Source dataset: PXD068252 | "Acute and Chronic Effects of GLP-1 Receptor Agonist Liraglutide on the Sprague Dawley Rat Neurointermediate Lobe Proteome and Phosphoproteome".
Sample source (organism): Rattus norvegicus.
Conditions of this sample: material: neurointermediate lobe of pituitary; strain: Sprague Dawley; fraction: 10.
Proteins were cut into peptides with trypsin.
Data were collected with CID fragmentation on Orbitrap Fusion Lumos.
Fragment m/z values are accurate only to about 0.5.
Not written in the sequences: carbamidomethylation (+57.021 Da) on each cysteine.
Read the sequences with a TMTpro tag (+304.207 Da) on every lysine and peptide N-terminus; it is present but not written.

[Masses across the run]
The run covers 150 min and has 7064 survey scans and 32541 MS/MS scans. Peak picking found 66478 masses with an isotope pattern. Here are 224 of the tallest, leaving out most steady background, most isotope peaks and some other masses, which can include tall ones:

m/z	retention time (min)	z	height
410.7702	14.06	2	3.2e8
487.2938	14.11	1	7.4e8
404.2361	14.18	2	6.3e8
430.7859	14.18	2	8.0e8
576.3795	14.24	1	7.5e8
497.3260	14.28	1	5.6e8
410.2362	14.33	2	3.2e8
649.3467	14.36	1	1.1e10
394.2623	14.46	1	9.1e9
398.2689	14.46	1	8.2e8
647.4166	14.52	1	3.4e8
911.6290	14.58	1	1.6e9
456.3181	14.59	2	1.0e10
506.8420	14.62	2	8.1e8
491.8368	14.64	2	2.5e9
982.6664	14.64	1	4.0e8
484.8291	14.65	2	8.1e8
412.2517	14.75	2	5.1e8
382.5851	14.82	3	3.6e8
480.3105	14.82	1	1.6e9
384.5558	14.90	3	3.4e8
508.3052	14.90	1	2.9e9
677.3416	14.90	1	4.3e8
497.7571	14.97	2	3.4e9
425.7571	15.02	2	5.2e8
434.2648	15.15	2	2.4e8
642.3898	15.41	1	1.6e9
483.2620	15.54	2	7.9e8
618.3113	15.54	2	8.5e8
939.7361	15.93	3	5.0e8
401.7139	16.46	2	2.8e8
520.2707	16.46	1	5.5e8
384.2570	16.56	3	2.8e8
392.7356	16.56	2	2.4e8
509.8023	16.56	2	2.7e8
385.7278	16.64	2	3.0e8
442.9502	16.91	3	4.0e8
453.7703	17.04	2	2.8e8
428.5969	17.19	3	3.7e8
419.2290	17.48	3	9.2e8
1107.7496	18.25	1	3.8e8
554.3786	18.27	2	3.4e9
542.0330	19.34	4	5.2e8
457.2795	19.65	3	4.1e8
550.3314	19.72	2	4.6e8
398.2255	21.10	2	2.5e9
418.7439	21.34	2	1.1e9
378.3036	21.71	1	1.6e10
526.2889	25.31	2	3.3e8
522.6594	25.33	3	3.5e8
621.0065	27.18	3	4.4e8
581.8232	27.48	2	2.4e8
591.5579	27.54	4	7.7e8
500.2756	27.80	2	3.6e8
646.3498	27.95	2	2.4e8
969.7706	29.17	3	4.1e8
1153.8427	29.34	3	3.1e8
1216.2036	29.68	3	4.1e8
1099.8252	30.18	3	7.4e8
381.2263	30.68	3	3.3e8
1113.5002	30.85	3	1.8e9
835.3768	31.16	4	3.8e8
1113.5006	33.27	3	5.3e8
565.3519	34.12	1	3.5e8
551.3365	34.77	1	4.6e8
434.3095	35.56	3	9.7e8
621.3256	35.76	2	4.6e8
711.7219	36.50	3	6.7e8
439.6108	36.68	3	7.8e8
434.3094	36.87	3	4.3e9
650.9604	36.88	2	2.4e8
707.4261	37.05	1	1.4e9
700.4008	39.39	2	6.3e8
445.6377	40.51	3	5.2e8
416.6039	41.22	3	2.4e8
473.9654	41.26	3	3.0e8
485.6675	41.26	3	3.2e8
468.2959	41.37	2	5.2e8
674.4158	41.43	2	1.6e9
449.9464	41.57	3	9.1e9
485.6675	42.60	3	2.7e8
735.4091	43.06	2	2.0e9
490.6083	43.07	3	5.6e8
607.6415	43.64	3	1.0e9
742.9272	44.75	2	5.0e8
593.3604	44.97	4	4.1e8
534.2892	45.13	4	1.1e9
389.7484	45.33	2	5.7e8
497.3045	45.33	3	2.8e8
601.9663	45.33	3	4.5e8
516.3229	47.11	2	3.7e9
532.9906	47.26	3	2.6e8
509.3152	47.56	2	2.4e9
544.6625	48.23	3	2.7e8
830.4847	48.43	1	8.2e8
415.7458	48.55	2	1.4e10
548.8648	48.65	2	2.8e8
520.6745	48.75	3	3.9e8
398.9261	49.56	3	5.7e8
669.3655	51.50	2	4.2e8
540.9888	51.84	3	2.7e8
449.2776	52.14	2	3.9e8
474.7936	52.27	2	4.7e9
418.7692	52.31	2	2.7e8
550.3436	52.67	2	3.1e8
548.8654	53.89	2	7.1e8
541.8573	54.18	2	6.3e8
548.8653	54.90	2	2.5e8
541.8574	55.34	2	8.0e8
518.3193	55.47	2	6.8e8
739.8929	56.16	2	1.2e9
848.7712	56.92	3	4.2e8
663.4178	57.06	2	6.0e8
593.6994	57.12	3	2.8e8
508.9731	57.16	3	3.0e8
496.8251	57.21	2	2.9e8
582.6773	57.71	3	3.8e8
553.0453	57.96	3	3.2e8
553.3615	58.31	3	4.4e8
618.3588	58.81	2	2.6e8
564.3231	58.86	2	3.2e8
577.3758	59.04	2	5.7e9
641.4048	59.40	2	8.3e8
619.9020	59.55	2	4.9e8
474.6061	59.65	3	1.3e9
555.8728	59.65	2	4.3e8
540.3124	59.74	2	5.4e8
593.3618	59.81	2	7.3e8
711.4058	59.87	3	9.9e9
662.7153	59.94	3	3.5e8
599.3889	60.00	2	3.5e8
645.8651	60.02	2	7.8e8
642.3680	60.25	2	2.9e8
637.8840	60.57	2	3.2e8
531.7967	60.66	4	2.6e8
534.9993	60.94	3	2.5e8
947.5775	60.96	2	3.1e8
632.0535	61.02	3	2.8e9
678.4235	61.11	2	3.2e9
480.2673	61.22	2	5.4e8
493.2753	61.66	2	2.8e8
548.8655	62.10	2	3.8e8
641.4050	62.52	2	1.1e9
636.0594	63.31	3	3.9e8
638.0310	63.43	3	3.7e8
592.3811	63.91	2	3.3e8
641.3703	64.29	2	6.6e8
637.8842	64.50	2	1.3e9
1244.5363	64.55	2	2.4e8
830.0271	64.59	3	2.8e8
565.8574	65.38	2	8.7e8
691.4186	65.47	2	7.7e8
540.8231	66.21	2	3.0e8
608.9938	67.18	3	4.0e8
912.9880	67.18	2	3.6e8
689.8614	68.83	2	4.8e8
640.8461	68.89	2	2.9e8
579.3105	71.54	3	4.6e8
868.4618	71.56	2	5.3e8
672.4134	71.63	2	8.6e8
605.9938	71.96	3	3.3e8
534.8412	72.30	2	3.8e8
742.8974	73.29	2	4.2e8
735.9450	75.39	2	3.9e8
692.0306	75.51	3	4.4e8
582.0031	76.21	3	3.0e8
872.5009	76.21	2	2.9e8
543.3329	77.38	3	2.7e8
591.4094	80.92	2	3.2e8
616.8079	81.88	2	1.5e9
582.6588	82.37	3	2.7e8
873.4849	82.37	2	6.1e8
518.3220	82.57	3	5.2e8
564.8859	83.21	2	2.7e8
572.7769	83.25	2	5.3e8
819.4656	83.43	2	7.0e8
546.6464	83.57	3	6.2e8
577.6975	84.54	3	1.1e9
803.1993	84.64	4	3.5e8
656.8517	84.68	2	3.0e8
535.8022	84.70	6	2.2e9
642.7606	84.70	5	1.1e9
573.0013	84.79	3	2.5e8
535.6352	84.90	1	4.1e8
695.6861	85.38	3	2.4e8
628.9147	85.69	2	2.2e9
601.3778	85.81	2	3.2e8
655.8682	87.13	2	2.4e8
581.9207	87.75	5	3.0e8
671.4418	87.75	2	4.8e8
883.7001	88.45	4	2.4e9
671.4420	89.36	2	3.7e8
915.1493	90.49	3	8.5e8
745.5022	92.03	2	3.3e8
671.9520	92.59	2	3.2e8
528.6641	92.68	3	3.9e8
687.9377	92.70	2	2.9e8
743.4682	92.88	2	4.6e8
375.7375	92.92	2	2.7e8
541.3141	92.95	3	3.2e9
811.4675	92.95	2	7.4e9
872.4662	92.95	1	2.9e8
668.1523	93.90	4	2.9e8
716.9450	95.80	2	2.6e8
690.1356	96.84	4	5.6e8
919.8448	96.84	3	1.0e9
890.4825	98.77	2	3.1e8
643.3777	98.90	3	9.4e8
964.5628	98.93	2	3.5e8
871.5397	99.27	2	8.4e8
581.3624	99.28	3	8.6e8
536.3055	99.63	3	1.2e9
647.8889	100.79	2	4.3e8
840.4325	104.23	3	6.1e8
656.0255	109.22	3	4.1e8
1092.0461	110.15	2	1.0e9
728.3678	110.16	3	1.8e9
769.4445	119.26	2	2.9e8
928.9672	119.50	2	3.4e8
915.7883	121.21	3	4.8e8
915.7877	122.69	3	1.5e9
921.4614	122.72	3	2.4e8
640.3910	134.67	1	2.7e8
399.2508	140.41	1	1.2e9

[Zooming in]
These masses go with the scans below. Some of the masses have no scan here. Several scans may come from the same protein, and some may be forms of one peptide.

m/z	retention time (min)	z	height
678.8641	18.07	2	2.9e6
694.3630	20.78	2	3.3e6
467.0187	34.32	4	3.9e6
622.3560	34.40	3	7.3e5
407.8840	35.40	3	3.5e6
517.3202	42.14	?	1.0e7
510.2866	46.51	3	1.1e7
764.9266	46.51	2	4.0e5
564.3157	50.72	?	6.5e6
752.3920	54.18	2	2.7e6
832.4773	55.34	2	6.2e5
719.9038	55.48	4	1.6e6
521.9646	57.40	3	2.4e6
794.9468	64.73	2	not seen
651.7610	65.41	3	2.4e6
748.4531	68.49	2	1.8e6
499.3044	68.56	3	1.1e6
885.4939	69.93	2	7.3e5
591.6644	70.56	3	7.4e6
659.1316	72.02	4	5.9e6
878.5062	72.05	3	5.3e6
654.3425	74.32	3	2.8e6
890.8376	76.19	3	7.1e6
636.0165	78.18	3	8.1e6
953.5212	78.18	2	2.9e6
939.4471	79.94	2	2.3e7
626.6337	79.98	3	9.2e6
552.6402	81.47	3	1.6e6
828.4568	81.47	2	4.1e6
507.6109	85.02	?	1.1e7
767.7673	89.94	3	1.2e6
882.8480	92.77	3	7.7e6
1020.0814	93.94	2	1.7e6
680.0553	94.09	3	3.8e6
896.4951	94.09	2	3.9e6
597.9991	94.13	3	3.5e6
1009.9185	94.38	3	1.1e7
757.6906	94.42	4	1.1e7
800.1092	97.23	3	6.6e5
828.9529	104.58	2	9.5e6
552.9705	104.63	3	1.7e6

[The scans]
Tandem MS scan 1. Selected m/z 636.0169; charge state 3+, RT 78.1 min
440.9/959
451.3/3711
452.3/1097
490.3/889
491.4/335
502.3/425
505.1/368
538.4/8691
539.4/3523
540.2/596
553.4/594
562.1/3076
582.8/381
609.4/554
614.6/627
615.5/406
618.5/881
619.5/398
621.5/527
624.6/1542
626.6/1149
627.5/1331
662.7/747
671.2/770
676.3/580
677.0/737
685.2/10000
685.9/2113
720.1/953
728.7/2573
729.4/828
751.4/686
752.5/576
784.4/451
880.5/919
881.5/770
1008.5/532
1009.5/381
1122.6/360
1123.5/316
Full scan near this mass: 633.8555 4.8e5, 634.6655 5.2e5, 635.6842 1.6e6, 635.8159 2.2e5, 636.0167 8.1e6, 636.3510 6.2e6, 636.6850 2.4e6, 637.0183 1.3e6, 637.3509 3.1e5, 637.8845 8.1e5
Candidate: GQFNEQNFVSK (confidence 0.99)
Source protein: 3-oxoacyl-[acyl-carrier-protein] synthase, mitochondrial (Oxsm, G3V6R7)
Peak identities: 451.3 (y1 +K), 538.4 (y2 +S), 784.4 (y4 +FV), 490.3 (b2 +GQ), 751.4 (b4 +FN), 880.5 (b5 +E), 1008.5 (b6 +Q), 1122.6 (b7 +N), 562.1 (b7^2), 685.2 (b9^2 +FV), 728.7 (b10^2 +S), 609.4 (a3), 440.9 (b5^2 or y5-H2O^2), 626.6 (b8-H2O^2 or y8-H2O^2), 452.3 (y1 M+1), 491.4 (b2 M+1), 539.4 (y2 M+1), 1009.5 (b6 M+1), 1123.5 (b7 M+1)

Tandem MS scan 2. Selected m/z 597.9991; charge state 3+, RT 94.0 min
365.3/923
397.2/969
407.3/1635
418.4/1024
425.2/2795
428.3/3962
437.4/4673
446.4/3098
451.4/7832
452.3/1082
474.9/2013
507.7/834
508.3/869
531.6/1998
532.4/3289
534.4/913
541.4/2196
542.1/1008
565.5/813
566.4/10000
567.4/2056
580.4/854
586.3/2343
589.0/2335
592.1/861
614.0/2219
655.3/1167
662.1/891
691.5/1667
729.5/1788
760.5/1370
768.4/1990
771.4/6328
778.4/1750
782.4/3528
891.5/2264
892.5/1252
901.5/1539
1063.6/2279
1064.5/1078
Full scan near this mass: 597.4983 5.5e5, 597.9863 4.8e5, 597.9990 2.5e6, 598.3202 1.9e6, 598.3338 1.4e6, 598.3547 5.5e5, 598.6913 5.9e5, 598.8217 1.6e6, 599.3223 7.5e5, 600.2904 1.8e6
Candidate: LLCSIGDYDK (confidence 0.99)
Source protein: SKI3 subunit of superkiller complex (Skic3, D3ZL50)
Peak identities: 451.4 (y1 +K), 566.4 (y2 +D), 729.5 (y3 +Y), 365.3 (y3^2), 901.5 (y5 +GD), 507.7 (y6^2 +I), 418.4 (b1 +L), 531.6 (b2 +L), 691.5 (b3 +C), 778.4 (b4 +S), 891.5 (b5 +I), 446.4 (b5^2), 474.9 (b6^2 +G), 1063.6 (b7 +D), 532.4 (b7^2), 614.0 (b8^2 +Y), 760.5 (b4-H2O), 437.4 (b5-H2O^2), 592.1 (precursor-H2O^3), 452.3 (y1 M+1), 567.4 (y2 M+1), 892.5 (b5 M+1), 1064.5 (b7 M+1)

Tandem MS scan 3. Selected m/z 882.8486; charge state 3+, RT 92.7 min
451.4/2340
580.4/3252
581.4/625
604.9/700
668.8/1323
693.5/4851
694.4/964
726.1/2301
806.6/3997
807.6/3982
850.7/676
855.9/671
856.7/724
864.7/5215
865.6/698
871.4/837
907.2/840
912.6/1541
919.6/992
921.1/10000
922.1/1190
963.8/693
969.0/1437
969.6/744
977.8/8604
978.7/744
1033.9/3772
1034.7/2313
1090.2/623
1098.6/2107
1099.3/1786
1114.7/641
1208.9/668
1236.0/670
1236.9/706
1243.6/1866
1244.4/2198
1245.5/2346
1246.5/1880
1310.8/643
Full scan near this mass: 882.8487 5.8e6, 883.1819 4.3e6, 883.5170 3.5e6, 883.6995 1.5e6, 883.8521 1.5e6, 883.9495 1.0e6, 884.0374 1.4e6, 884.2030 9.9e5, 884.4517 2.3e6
Candidate: DKENLQNYNLLLEK (confidence 0.99)
Source protein: SKI3 subunit of superkiller complex (Skic3, D3ZL50)
Peak identities: 451.4 (y1 +K), 580.4 (y2 +E), 693.5 (y3 +L), 806.6 (y4 +L), 919.6 (y5 +L), 1310.8 (y8 +NYN), 1208.9 (b5), 604.9 (b5^2), 668.8 (b6^2 +Q), 726.1 (b7^2 +N), 864.7 (b9^2 +YN), 921.1 (b10^2 +L), 977.8 (b11^2 +L), 1098.6 (b13^2 +LE), 1033.9 (y6 or b12^2), 581.4 (y2 M+1), 694.4 (y3 M+1)

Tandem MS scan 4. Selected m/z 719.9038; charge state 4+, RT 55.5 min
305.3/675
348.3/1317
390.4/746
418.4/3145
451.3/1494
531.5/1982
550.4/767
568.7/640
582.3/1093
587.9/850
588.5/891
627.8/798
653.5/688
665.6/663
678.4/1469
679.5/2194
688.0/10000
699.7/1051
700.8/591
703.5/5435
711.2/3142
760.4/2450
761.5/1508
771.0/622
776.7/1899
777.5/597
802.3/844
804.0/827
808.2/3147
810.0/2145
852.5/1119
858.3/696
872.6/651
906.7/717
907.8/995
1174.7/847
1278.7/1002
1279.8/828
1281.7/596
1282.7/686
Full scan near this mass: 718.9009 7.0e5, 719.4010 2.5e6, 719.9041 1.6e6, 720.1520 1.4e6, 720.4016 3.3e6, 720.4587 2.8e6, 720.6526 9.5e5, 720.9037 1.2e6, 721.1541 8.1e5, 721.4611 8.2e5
Candidate: unidentified

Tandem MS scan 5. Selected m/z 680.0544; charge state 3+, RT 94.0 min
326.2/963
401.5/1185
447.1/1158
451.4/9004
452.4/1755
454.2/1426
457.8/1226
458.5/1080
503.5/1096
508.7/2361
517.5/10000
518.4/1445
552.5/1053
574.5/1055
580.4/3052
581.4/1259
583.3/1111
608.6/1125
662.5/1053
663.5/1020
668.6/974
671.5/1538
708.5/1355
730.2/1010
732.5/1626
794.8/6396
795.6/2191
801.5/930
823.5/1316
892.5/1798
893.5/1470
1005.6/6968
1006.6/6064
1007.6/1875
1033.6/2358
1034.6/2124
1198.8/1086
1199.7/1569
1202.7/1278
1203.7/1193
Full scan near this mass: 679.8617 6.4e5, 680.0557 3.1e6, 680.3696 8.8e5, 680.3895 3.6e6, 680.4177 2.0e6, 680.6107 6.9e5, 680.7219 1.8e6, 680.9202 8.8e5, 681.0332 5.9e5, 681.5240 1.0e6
Candidate: VQSLCLPLDQEK (confidence 0.99)
Source protein: Plasmalemma vesicle-associated protein (Plvap, Q9WV78)
Peak identities: 451.4 (y1 +K), 580.4 (y2 +E), 708.5 (y3 +Q), 823.5 (y4 +D), 1033.6 (y6 +PL), 517.5 (y6^2), 732.5 (b4), 892.5 (b5 +C), 1005.6 (b6 +L), 503.5 (b6^2), 608.6 (b8^2 +PL), 730.2 (b10^2 +DQ), 794.8 (b11^2 +E), 452.4 (y1 M+1), 581.4 (y2 M+1)

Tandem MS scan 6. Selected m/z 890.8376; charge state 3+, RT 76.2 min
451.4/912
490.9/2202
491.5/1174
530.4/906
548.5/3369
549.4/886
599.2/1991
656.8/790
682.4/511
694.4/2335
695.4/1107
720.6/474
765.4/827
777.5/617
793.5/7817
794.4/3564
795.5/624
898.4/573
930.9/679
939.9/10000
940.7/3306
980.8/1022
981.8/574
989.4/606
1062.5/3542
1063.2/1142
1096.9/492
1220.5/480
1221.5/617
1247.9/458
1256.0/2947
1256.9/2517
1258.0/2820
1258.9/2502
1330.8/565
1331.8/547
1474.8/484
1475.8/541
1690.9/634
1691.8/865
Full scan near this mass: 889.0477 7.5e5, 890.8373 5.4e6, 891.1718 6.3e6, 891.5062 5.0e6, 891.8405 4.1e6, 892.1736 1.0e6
Candidate: SSSQVPPMLQDTDKPK (confidence 0.99)
Source protein: Protein LYRIC (Mtdh, Q9Z1W6)
Peak identities: 451.4 (y1 +K), 548.5 (y2 +P), 980.8 (y3 +K), 490.9 (y3^2), 599.2 (y5^2 +TD), 720.6 (y7^2 +QD), 939.9 (y11^2), 989.4 (y12^2 +V), 1096.9 (y14^2 +SQ), 694.4 (b4), 793.5 (b5 +V), 1474.8 (b11), 1690.9 (b13 +TD), 1062.5 (b14^2 +K), 530.4 (y2-H2O), 765.4 (a5), 549.4 (y2 M+1), 695.4 (b4 M+1), 794.4 (b5 M+1), 981.8 (y3 M+1), 1475.8 (b11 M+1)

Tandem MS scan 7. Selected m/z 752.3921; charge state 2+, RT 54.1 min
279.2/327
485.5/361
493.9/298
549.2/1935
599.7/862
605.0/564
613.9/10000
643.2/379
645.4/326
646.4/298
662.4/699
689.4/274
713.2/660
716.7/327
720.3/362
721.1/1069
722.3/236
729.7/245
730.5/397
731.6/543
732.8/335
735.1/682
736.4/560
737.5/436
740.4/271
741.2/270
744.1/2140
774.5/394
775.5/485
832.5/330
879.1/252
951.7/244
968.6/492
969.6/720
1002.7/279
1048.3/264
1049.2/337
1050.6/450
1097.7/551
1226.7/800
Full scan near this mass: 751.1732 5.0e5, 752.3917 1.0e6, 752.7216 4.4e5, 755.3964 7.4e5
Candidate: QLVEGHQEPY (confidence 0.98)
Source protein: RUS family member 1 (Rusf1, Q499P8)
Peak identities: 279.2 (y2 +PY), 730.5 (y6), 645.4 (b3 +QLV), 774.5 (b4 +E), 968.6 (b6 +GH), 549.2 (b7^2 +Q)

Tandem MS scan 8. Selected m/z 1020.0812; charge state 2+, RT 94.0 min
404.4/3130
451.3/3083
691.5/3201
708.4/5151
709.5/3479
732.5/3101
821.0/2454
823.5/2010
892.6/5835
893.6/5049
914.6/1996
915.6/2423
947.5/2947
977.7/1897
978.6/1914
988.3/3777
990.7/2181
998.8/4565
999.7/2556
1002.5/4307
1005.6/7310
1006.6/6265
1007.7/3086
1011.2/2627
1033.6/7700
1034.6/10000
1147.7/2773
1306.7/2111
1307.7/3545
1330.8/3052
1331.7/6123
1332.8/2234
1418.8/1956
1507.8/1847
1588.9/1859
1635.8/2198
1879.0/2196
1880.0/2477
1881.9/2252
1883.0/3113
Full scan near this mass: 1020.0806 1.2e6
Candidate: VQSLCLPLDQEK at M+1 (confidence 0.95); alternatively VQSLCLPLDQ[+0.9840]EK (confidence 0.05)
The extra dalton could be deamidation or an isotope peak.
Source protein: Plasmalemma vesicle-associated protein (Plvap, Q9WV78)
Peak identities under the best match: 451.3 (y1 +K), 708.4 (y3 +QE), 823.5 (y4 +D), 1033.6 (y6 +PL), 1306.7 (y8 +CL), 404.4 (b1 +V), 732.5 (b4 +QSL), 892.6 (b5 +C), 1005.6 (b6 +L), 1330.8 (b9 +PLD), 977.7 (a6)

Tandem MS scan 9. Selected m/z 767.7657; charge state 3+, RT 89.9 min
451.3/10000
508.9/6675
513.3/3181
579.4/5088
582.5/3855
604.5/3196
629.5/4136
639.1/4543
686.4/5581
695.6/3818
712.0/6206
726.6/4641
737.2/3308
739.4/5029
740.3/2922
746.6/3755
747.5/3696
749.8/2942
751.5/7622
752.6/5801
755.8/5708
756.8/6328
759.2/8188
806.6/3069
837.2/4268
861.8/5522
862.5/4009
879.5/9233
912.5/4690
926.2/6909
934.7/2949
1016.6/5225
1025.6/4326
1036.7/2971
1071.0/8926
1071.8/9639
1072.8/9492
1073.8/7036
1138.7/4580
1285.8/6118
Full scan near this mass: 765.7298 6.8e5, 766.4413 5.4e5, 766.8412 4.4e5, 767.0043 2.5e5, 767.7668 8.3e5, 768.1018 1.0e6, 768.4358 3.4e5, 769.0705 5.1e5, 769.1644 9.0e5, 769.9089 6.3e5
Candidate: PGGLGPELLFHDGQQK (confidence 0.99)
Source protein: Zinc finger MYM-type containing 3 (Zmym3, A0A8I6A895)
Peak identities: 451.3 (y1 +K), 579.4 (y2 +Q), 879.5 (y5 +DGQ), 1016.6 (y6 +H), 508.9 (y6^2), 639.1 (y8^2 +LF), 695.6 (y9^2 +L), 837.2 (y12^2 +GPE), 629.5 (b4), 686.4 (b5 +G), 912.5 (b7 +PE), 1025.6 (b8 +L), 513.3 (b8^2), 1138.7 (b9 +L), 1285.8 (b10 +F), 712.0 (b11^2 +H), 926.2 (b15^2)

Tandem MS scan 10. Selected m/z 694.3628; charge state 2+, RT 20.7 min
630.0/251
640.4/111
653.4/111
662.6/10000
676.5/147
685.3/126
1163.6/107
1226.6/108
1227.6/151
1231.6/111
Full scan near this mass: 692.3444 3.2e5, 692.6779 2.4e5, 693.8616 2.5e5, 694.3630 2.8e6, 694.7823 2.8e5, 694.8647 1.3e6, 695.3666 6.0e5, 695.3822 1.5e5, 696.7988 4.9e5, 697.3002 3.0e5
Candidate: SM[+15.9949]STTGSLQR (confidence 0.60)
Source protein: Cytoplasmic linker associated protein 1 (Clasp1, F1LNQ9), if the peptide is right
Peak identities: no assignments

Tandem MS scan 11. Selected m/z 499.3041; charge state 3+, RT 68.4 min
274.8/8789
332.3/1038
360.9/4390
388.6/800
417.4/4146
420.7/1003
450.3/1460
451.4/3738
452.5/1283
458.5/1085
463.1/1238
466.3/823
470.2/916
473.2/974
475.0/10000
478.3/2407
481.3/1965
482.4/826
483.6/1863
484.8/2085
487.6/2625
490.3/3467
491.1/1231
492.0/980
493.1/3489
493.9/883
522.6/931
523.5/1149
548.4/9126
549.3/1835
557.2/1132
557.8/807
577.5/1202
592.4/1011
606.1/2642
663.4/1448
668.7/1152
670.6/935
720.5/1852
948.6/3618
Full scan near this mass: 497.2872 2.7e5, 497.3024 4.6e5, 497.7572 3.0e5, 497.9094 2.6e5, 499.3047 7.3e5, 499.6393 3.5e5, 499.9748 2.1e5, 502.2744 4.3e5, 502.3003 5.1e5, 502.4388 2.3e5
Candidate: SSLQLDPK (confidence 0.98)
Source protein: Arf-GAP with SH3 domain, ANK repeat and PH domain-containing protein 1 (Asap1, Q1AAU6)
Peak identities: 451.4 (y1 +K), 548.4 (y2 +P), 274.8 (y2^2), 663.4 (y3 +D), 332.3 (y3^2), 592.4 (b3 +SSL), 720.5 (b4 +Q), 360.9 (b4^2), 417.4 (b5^2 +L), 948.6 (b6 +D), 475.0 (b6^2), 523.5 (b7^2 +P), 452.5 (y1 M+1), 549.3 (y2 M+1)

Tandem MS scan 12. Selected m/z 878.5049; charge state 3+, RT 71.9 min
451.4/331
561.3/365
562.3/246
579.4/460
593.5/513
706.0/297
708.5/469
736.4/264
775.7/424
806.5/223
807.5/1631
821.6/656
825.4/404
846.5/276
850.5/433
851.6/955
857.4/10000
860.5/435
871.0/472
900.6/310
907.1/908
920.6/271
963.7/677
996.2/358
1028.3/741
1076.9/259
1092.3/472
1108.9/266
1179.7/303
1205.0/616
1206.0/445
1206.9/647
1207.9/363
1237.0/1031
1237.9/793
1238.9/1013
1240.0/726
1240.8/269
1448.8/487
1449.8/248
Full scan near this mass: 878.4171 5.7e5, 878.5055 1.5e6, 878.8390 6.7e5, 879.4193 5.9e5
Candidate: LM[+15.9949]TSKPQSSEVLEQK (confidence 0.99)
Source protein: NADH:ubiquinone oxidoreductase subunit V3 (Ndufv3, G3V644)
Peak identities: 451.4 (y1 +K), 579.4 (y2 +Q), 708.5 (y3 +E), 821.6 (y4 +L), 920.6 (y5 +V), 1448.8 (y10), 1108.9 (y14^2), 593.5 (b5^2), 706.0 (b7^2 +PQ), 857.4 (b10^2 +SSE), 907.1 (b11^2 +V), 963.7 (b12^2 +L), 1028.3 (b13^2 +E), 1092.3 (b14^2 +Q), 561.3 (y2-H2O), 1449.8 (y10 M+1)

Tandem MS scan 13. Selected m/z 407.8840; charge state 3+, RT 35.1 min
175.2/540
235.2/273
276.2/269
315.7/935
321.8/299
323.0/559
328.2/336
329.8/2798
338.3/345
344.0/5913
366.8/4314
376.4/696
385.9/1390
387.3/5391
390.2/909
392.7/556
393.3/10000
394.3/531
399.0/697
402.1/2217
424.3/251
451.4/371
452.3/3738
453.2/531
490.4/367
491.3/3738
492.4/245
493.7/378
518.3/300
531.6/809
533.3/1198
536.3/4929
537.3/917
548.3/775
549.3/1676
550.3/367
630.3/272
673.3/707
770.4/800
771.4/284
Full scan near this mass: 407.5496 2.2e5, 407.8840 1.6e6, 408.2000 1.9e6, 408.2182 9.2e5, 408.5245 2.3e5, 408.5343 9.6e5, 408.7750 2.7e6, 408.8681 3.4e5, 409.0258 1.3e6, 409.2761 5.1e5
Candidate: FPHEMTR (confidence 0.95)
Source protein: SKI3 subunit of superkiller complex (Skic3, D3ZL50)
Peak identities: 175.2 (y1 +R), 276.2 (y2 +T), 536.3 (y4 +EM), 673.3 (y5 +H), 770.4 (y6 +P), 385.9 (y6^2), 452.3 (b1 +F), 549.3 (b2 +P), 344.0 (b3^2 +H), 390.2 (y3-NH3), 328.2 (y5-H2O^2), 424.3 (a1), 402.1 (precursor-H2O^3), 453.2 (b1 M+1), 537.3 (y4 M+1), 550.3 (b2 M+1), 771.4 (y6 M+1)

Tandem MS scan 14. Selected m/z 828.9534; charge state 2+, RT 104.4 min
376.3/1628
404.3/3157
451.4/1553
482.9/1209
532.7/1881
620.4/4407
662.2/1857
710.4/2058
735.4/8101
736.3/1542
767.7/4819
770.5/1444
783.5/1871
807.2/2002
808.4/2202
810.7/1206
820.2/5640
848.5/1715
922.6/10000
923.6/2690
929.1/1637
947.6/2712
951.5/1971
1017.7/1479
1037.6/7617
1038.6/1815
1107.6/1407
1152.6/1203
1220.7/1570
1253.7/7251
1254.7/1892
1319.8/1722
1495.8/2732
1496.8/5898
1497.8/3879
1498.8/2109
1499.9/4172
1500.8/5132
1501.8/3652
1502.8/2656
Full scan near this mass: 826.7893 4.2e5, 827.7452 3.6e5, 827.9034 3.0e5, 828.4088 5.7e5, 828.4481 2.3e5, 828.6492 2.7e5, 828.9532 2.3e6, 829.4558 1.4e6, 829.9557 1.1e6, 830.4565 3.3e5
Candidate: VTDDLVCLVYR (confidence 0.99)
Source protein: Signal recognition particle 9 kDa protein (Srp9, A6JGK9)
Peak identities: 710.4 (y5), 922.6 (y7 +LV), 1037.6 (y8 +D), 1152.6 (y9 +D), 1253.7 (y10 +T), 404.3 (b1 +V), 620.4 (b3 +TD), 735.4 (b4 +D), 848.5 (b5 +L), 947.6 (b6 +V), 1107.6 (b7 +C), 1220.7 (b8 +L), 1319.8 (b9 +V), 376.3 (a1), 820.2 (precursor-H2O^2), 736.3 (b4 M+1), 923.6 (y7 M+1), 1038.6 (y8 M+1), 1254.7 (y10 M+1)

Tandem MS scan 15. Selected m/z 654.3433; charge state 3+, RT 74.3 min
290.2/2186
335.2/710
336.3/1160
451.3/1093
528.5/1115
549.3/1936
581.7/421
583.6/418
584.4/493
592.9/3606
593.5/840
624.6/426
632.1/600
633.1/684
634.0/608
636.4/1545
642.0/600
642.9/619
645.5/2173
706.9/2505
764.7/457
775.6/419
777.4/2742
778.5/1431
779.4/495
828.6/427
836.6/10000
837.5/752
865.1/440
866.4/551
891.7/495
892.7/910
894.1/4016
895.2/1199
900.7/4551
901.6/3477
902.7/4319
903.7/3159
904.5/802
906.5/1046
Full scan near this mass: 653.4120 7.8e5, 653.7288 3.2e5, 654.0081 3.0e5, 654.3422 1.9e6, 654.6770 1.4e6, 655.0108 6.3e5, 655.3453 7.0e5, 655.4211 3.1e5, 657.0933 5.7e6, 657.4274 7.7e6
Candidate: EDLDEAFKDDR (confidence 0.99)
Source protein: Tensin 1 (Tns1, A0A8I6A656)
Peak identities: 290.2 (y2 +DR), 528.5 (y6^2), 592.9 (y7^2 +E), 706.9 (y9^2 +LD), 764.7 (y10^2 +D), 549.3 (b2 +ED), 777.4 (b4 +LD), 906.5 (b5 +E), 836.6 (b9^2), 894.1 (b10^2 +D), 778.5 (b4 M+1)

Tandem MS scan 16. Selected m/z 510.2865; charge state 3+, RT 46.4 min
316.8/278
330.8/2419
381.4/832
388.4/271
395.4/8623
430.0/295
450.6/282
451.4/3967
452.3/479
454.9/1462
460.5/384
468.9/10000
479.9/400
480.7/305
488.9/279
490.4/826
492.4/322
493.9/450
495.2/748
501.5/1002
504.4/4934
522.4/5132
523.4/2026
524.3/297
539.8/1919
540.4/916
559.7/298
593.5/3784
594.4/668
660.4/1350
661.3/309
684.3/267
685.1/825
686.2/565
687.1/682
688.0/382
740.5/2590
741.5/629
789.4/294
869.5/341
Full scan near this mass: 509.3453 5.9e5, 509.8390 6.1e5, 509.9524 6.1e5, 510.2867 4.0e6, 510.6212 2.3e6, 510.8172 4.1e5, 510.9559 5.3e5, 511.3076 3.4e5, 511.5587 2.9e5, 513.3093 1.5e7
Candidate: SMHEFAAK (confidence 0.99)
Source protein: Phospholipid hydroperoxide glutathione peroxidase (Gpx4, P36970)
Peak identities: 451.4 (y1 +K), 522.4 (y2 +A), 593.5 (y3 +A), 740.5 (y4 +F), 869.5 (y5 +E), 660.4 (b3 +SMH), 330.8 (b3^2), 789.4 (b4 +E), 395.4 (b4^2), 468.9 (b5^2 +F), 539.8 (b7^2 +AA), 452.3 (y1 M+1), 594.4 (y3 M+1), 661.3 (b3 M+1), 741.5 (y4 M+1)

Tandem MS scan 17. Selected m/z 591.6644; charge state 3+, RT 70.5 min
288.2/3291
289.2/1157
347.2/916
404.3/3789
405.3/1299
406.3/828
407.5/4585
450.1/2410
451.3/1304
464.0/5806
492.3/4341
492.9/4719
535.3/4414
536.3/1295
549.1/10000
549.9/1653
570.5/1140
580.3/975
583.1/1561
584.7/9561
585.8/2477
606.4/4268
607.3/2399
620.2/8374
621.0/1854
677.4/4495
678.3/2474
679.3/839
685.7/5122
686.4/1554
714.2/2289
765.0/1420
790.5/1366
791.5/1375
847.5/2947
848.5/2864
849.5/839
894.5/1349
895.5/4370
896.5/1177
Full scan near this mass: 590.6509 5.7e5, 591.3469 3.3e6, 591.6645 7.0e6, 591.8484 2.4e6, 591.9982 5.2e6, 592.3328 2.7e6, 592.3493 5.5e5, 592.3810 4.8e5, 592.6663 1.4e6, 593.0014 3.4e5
Candidate: HGGSLGLGLAAMGTAR (confidence 0.99)
Source protein: 26S proteasome non-ATPase regulatory subunit 1 (Psmd1, O88761)
Peak identities: 347.2 (y3 +TAR), 404.3 (y4 +G), 535.3 (y5 +M), 606.4 (y6 +A), 677.4 (y7 +A), 790.5 (y8 +L), 847.5 (y9 +G), 407.5 (b6^2), 464.0 (b7^2 +L), 492.3 (b8^2 +G), 549.1 (b9^2 +L), 584.7 (b10^2 +A), 620.2 (b11^2 +A), 685.7 (b12^2 +M), 714.2 (b13^2 +G), 405.3 (y4 M+1), 536.3 (y5 M+1), 678.3 (y7 M+1)

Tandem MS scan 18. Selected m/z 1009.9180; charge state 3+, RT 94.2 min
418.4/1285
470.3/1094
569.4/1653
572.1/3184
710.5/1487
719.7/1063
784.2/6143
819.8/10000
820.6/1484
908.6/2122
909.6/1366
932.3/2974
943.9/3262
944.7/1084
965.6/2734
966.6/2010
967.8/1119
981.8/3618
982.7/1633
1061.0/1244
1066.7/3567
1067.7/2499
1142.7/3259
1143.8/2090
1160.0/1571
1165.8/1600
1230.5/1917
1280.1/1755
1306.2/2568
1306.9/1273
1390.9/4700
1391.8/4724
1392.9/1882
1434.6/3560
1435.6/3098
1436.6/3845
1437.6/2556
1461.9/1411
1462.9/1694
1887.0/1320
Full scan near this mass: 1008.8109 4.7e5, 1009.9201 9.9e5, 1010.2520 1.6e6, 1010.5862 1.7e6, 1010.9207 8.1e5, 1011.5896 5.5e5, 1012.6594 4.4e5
Candidate: IYEKPPTEAPQVTGPIEVPVVR (confidence 0.99)
Source protein: Cysteine-rich protein 2 (Crip2, P36201)
Peak identities: 470.3 (y4), 569.4 (y5 +V), 908.6 (y8 +PIE), 965.6 (y9 +G), 1066.7 (y10 +T), 1390.9 (y13 +PQV), 1461.9 (y14 +A), 943.9 (y18^2), 1160.0 (y19^2 +K), 1306.2 (y21^2 +YE), 418.4 (b1 +I), 710.5 (b3 +YE), 1142.7 (b4 +K), 572.1 (b4^2), 719.7 (b7^2 +PPT), 784.2 (b8^2 +E), 819.8 (b9^2 +A), 932.3 (b11^2 +PQ), 981.8 (b12^2 +V), 1061.0 (b14^2 +TG), 1230.5 (b17^2 +PIE), 1280.1 (b18^2 +V), 1165.8 (y11 or b16^2), 909.6 (y8 M+1), 966.6 (y9 M+1), 1067.7 (y10 M+1), 1143.8 (b4 M+1), 1391.8 (y13 M+1)

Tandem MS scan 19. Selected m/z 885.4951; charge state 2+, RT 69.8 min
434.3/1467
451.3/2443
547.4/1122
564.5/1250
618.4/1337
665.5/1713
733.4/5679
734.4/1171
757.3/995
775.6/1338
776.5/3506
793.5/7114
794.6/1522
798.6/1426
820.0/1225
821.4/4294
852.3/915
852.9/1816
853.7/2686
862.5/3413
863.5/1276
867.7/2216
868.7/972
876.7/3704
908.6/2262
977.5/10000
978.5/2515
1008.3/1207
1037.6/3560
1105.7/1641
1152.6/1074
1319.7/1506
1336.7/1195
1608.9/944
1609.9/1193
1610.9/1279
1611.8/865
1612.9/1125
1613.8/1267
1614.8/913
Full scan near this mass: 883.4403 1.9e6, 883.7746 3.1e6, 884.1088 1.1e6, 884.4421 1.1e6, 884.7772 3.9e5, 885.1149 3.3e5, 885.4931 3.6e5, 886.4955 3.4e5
Candidate: ELADEN[+0.9840]QTLK (confidence 0.99)
Source protein: NSFL1 cofactor p47 (Nsfl1c, O35987)
Peak identities: 451.3 (y1 +K), 564.5 (y2 +L), 665.5 (y3 +T), 793.5 (y4 +Q), 908.6 (y5 +N[+0.9840]), 1037.6 (y6 +E), 1152.6 (y7 +D), 1336.7 (y9 +LA), 434.3 (b1 +E), 547.4 (b2 +L), 618.4 (b3 +A), 733.4 (b4 +D), 862.5 (b5 +E), 977.5 (b6 +N[+0.9840]), 1105.7 (b7 +Q), 1319.7 (b9 +TL), 775.6 (y4-H2O), 776.5 (y4-NH3), 876.7 (precursor-H2O^2), 734.4 (b4 M+1), 794.6 (y4 M+1), 863.5 (b5 M+1), 978.5 (b6 M+1)

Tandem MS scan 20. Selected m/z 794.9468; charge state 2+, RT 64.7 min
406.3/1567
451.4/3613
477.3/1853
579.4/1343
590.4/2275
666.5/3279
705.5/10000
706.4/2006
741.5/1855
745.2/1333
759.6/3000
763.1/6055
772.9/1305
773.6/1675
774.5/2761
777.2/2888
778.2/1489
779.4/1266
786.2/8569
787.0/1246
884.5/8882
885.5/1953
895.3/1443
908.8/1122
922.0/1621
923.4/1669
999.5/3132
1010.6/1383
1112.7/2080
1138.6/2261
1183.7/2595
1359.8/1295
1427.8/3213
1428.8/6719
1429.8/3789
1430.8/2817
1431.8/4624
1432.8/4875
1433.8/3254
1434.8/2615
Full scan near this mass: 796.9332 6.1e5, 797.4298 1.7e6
Candidate: TALDSMSQK (confidence 0.99)
Source protein: Guanine nucleotide exchange factor DBS (Mcf2l, Q63406)
Peak identities: 451.4 (y1 +K), 579.4 (y2 +Q), 666.5 (y3 +S), 884.5 (y5 +SM), 999.5 (y6 +D), 1112.7 (y7 +L), 1183.7 (y8 +A), 406.3 (b1 +T), 477.3 (b2 +A), 590.4 (b3 +L), 705.5 (b4 +D), 923.4 (b6 +SM), 1010.6 (b7 +S), 1138.6 (b8 +Q), 774.5 (b5-H2O), 786.2 (precursor-H2O^2), 706.4 (b4 M+1), 885.5 (y5 M+1)

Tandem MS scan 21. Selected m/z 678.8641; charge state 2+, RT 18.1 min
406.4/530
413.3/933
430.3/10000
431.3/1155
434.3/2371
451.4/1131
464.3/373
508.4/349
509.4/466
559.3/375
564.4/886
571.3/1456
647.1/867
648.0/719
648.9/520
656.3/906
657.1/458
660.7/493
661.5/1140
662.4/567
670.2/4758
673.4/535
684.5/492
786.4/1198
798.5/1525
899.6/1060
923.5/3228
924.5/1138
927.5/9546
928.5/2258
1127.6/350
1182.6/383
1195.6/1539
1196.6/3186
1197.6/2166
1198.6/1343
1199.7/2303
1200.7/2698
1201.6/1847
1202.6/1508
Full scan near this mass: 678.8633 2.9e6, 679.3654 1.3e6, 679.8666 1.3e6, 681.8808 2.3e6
Candidate: EHLNEPGTR (confidence 0.99)
Source protein: Phospholipase A-2-activating protein (Plaa, P54319)
Peak identities: 430.3 (y4), 559.3 (y5 +E), 673.4 (y6 +N), 786.4 (y7 +L), 923.5 (y8 +H), 434.3 (b1 +E), 571.3 (b2 +H), 684.5 (b3 +L), 798.5 (b4 +N), 927.5 (b5 +E), 464.3 (b5^2), 1182.6 (b8 +PGT), 413.3 (y4-NH3), 406.4 (a1), 899.6 (a5), 656.3 (y6-NH3 or a3), 670.2 (precursor-H2O^2), 431.3 (y4 M+1), 924.5 (y8 M+1), 928.5 (b5 M+1)

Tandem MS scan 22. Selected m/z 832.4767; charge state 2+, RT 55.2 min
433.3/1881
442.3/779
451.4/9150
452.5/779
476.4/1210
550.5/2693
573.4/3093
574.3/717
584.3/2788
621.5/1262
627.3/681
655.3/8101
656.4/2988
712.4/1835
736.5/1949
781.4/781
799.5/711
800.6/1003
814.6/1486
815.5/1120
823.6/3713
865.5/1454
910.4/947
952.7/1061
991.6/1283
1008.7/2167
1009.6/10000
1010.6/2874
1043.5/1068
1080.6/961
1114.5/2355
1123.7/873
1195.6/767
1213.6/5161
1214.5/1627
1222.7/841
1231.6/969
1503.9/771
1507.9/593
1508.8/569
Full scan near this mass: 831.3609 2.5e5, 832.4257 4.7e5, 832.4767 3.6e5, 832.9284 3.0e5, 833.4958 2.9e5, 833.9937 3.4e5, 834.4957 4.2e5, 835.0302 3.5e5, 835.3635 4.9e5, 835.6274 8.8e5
Candidate: HVDGNLCIK (confidence 0.99)
Source protein: Signal recognition particle 9 kDa protein (Srp9, A6JGK9)
Peak identities: 451.4 (y1 +K), 476.4 (y5^2), 1008.7 (y6 +G), 1123.7 (y7 +D), 1222.7 (y8 +V), 442.3 (b1 +H), 1213.6 (b8), 433.3 (y1-H2O), 991.6 (y6-NH3), 1195.6 (b8-H2O), 799.5 (a5), 823.6 (precursor-H2O^2), 452.5 (y1 M+1), 1214.5 (b8 M+1)

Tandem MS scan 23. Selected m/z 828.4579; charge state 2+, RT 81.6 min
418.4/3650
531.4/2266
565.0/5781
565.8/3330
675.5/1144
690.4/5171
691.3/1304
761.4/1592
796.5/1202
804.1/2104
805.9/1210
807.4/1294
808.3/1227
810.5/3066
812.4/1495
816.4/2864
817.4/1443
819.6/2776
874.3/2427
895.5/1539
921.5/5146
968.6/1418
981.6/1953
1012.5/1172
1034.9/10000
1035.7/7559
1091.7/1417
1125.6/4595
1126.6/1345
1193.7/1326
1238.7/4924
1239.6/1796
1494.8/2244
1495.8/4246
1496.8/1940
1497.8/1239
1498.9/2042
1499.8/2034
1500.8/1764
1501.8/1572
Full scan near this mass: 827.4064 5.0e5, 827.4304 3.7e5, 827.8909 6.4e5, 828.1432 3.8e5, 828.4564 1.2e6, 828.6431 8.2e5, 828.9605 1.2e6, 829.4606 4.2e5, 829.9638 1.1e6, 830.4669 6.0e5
Candidate: LLGSGYGGLAGGSSR (confidence 0.90)
Source protein: Cytoplasmic linker associated protein 1 (Clasp1, F1LNQ9)
Peak identities: 761.4 (y9), 981.6 (y11 +GY), 1125.6 (y13 +GS), 1238.7 (y14 +L), 418.4 (b1 +L), 531.4 (b2 +L), 675.5 (b4 +GS), 895.5 (b6 +GY), 1193.7 (b10), 819.6 (precursor-H2O^2), 1126.6 (y13 M+1), 1239.6 (y14 M+1)

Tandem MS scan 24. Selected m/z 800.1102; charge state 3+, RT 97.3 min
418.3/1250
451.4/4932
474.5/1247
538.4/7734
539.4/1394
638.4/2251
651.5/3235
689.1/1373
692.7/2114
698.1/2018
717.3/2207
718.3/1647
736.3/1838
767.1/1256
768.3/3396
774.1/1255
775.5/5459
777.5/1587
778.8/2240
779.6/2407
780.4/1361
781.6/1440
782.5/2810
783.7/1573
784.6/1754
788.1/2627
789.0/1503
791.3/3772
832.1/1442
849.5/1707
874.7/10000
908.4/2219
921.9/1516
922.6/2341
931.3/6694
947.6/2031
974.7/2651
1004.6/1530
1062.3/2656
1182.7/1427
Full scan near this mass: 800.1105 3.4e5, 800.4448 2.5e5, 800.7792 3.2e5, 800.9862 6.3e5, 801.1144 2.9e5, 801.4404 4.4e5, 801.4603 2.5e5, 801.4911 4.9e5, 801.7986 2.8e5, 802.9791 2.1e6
Candidate: INSVDMESLTGPQAISK (confidence 0.99)
Source protein: Tensin 1 (Tns1, A0A8I6A656)
Peak identities: 451.4 (y1 +K), 538.4 (y2 +S), 651.5 (y3 +I), 947.6 (y6 +PQA), 474.5 (y6^2), 1004.6 (y7 +G), 418.3 (b1 +I), 698.1 (b10^2), 874.7 (b14^2), 931.3 (b15^2 +I), 974.7 (b16^2 +S), 832.1 (y13-H2O^2), 638.4 (b9-H2O^2), 689.1 (b10-H2O^2), 539.4 (y2 M+1)

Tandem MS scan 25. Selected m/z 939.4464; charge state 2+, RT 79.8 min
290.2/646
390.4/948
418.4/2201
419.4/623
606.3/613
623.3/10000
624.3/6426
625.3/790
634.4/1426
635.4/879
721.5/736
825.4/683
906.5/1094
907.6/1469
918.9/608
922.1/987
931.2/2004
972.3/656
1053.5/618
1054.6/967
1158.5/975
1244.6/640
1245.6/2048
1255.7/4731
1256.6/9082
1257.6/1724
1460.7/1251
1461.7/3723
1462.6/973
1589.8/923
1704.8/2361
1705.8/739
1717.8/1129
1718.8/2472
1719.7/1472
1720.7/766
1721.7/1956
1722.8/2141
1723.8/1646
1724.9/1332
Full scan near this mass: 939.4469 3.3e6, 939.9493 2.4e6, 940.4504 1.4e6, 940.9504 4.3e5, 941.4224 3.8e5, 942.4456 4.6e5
Candidate: ISESGQFSDGFEDR (confidence 0.99)
Source protein: Transmembrane protein 163 (Tmem163, A9CMA6)
Peak identities: 290.2 (y2 +DR), 623.3 (y5 +GFE), 825.4 (y7 +SD), 972.3 (y8 +F), 1244.6 (y11 +SGQ), 1460.7 (y13 +SE), 418.4 (b1 +I), 634.4 (b3 +SE), 721.5 (b4 +S), 906.5 (b6 +GQ), 1053.5 (b7 +F), 1255.7 (b9 +SD), 390.4 (a1)

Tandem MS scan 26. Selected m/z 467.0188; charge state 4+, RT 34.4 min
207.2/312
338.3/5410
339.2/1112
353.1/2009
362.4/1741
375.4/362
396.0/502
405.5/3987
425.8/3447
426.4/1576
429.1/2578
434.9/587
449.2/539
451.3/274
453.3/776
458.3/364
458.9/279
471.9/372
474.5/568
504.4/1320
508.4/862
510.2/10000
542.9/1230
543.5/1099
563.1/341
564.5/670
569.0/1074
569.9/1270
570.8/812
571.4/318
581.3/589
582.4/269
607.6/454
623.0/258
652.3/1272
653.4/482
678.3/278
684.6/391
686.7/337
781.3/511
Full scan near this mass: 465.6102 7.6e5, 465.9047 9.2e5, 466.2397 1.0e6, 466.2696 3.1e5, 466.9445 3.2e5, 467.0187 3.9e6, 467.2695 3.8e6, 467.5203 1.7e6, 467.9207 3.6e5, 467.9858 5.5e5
Candidate: LKPHEAQN[+0.9840]YR (confidence 0.95)
Source protein: Transmembrane protein 163 (Tmem163, A9CMA6)
Peak identities: 338.3 (y2 +YR), 453.3 (y3 +N[+0.9840]), 581.3 (y4 +Q), 652.3 (y5 +A), 781.3 (y6 +E), 508.4 (y8^2 +PH), 425.8 (b2^2 +LK), 474.5 (b3^2 +P), 542.9 (b4^2 +H), 607.6 (b5^2 +E), 405.5 (b5^3), 429.1 (b6^3 +A), 510.2 (b8^3 +QN[+0.9840]), 582.4 (y4 M+1), 653.4 (y5 M+1)

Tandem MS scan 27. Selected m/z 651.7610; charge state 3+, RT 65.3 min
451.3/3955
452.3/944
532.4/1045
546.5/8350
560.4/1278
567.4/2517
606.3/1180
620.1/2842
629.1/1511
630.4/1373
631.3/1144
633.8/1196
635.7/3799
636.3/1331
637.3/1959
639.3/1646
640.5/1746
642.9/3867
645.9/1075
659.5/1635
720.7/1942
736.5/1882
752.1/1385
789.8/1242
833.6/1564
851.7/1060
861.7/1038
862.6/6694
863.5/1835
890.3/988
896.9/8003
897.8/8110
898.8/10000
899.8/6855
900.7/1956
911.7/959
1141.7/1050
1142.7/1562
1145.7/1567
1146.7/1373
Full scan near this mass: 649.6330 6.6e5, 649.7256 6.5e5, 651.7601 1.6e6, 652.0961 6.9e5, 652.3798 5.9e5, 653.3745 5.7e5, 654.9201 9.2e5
Candidate: AALVKPGASVK (confidence 0.98)
Source protein: Ig-like domain-containing protein (A0ABK0L975)
Peak identities: 451.3 (y1 +K), 637.3 (y3 +SV), 862.6 (y6 +PGA), 789.8 (y10^2), 560.4 (b3 +AAL), 659.5 (b4 +V), 546.5 (b5^2 +K), 752.1 (b10^2), 532.4 (a3 or y2-H2O), 645.9 (precursor-H2O^3), 452.3 (y1 M+1), 863.5 (y6 M+1)

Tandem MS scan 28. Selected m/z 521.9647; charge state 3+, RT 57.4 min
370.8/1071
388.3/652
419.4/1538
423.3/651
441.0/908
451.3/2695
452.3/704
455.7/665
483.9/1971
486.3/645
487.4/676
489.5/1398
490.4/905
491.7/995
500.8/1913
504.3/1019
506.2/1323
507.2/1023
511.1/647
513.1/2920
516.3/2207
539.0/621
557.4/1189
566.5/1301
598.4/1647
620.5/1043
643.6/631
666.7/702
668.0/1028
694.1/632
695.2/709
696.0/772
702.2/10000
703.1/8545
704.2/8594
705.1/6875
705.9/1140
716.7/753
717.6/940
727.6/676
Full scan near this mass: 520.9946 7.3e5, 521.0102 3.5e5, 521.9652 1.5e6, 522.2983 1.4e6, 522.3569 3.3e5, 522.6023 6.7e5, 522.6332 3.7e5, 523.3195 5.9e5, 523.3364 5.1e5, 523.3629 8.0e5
Candidate: FNRDEFK (confidence 0.95)
Source protein: Guanine nucleotide exchange factor DBS (Mcf2l, Q63406)
Peak identities: 451.3 (y1 +K), 598.4 (y2 +F), 727.6 (y3 +E), 566.5 (b2 +FN), 419.4 (b4^2 +RD), 483.9 (b5^2 +E), 516.3 (precursor-H2O^3)

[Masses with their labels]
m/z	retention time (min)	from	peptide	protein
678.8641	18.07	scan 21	EHLNEPGTR	Plaa
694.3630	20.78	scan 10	SM[+15.9949]STTGSLQR (uncertain)	Clasp1, if the peptide is right
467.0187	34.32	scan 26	LKPHEAQN[+0.9840]YR	Tmem163
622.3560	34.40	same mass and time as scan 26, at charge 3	LKPHEAQN[+0.9840]YR	Tmem163
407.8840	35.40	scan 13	FPHEMTR	Skic3
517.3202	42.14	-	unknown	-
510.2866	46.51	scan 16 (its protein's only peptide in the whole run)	SMHEFAAK	Gpx4 (rests on one peptide)
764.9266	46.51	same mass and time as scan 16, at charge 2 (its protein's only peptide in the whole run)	SMHEFAAK	Gpx4 (rests on one peptide)
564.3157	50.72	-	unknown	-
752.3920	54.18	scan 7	QLVEGHQEPY	Rusf1
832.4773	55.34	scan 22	HVDGNLCIK	Srp9
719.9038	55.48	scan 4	unknown	-
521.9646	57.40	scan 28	FNRDEFK	Mcf2l
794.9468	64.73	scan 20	TALDSMSQK	Mcf2l
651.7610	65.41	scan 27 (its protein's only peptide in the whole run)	AALVKPGASVK	Ig-like domain-containing protein (A0ABK0L975) (rests on one peptide)
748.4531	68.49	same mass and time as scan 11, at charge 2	SSLQLDPK	Asap1
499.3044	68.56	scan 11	SSLQLDPK	Asap1
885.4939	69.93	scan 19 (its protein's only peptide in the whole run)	ELADEN[+0.9840]QTLK	Nsfl1c (rests on one peptide)
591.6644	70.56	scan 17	HGGSLGLGLAAMGTAR	Psmd1
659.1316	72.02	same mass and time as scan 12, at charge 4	LM[+15.9949]TSKPQSSEVLEQK	Ndufv3
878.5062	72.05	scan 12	LM[+15.9949]TSKPQSSEVLEQK	Ndufv3
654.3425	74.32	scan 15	EDLDEAFKDDR	Tns1
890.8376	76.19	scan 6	SSSQVPPMLQDTDKPK	Mtdh
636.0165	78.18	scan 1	GQFNEQNFVSK	Oxsm
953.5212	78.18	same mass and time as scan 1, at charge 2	GQFNEQNFVSK	Oxsm
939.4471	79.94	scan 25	ISESGQFSDGFEDR	Tmem163
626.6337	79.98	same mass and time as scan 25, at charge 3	ISESGQFSDGFEDR	Tmem163
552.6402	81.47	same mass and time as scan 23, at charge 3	LLGSGYGGLAGGSSR	Clasp1
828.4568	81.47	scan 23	LLGSGYGGLAGGSSR	Clasp1
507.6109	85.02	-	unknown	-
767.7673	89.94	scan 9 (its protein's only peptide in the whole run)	PGGLGPELLFHDGQQK	Zmym3 (rests on one peptide)
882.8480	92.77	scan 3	DKENLQNYNLLLEK	Skic3
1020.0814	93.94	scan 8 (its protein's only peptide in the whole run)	VQSLCLPLDQEK at M+1	Plvap (rests on one peptide)
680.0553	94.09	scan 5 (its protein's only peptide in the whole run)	VQSLCLPLDQEK	Plvap (rests on one peptide)
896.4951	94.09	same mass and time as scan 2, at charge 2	LLCSIGDYDK	Skic3
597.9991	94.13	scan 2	LLCSIGDYDK	Skic3
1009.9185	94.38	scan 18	IYEKPPTEAPQVTGPIEVPVVR	Crip2
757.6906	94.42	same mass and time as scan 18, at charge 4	IYEKPPTEAPQVTGPIEVPVVR	Crip2
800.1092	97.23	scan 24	INSVDMESLTGPQAISK	Tns1
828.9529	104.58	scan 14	VTDDLVCLVYR	Srp9
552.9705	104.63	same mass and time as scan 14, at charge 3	VTDDLVCLVYR	Srp9

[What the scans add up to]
- Scans 2, 3 and 13: 3 peptides of SKI3 subunit of superkiller complex (Skic3, D3ZL50). These scans cover residues 215-221, 1029-1038 and 1312-1325 of its 1563 residues.
- Scans 14 and 22: 2 peptides of Signal recognition particle 9 kDa protein (Srp9, A6JGK9). These scans cover residues 33-52 of its 86 residues.
- Scans 15 and 24: 2 peptides of Tensin 1 (Tns1, A0A8I6A656). These scans cover residues 456-466 and 1785-1801 of its 1916 residues.
- Scans 20 and 28: 2 peptides of Guanine nucleotide exchange factor DBS (Mcf2l, Q63406). These scans cover residues 183-189 and 365-373 of its 1149 residues.
- Scans 25 and 26: 2 peptides of Transmembrane protein 163 (Tmem163, A9CMA6). These scans cover residues 53-66 and 75-84 of its 288 residues.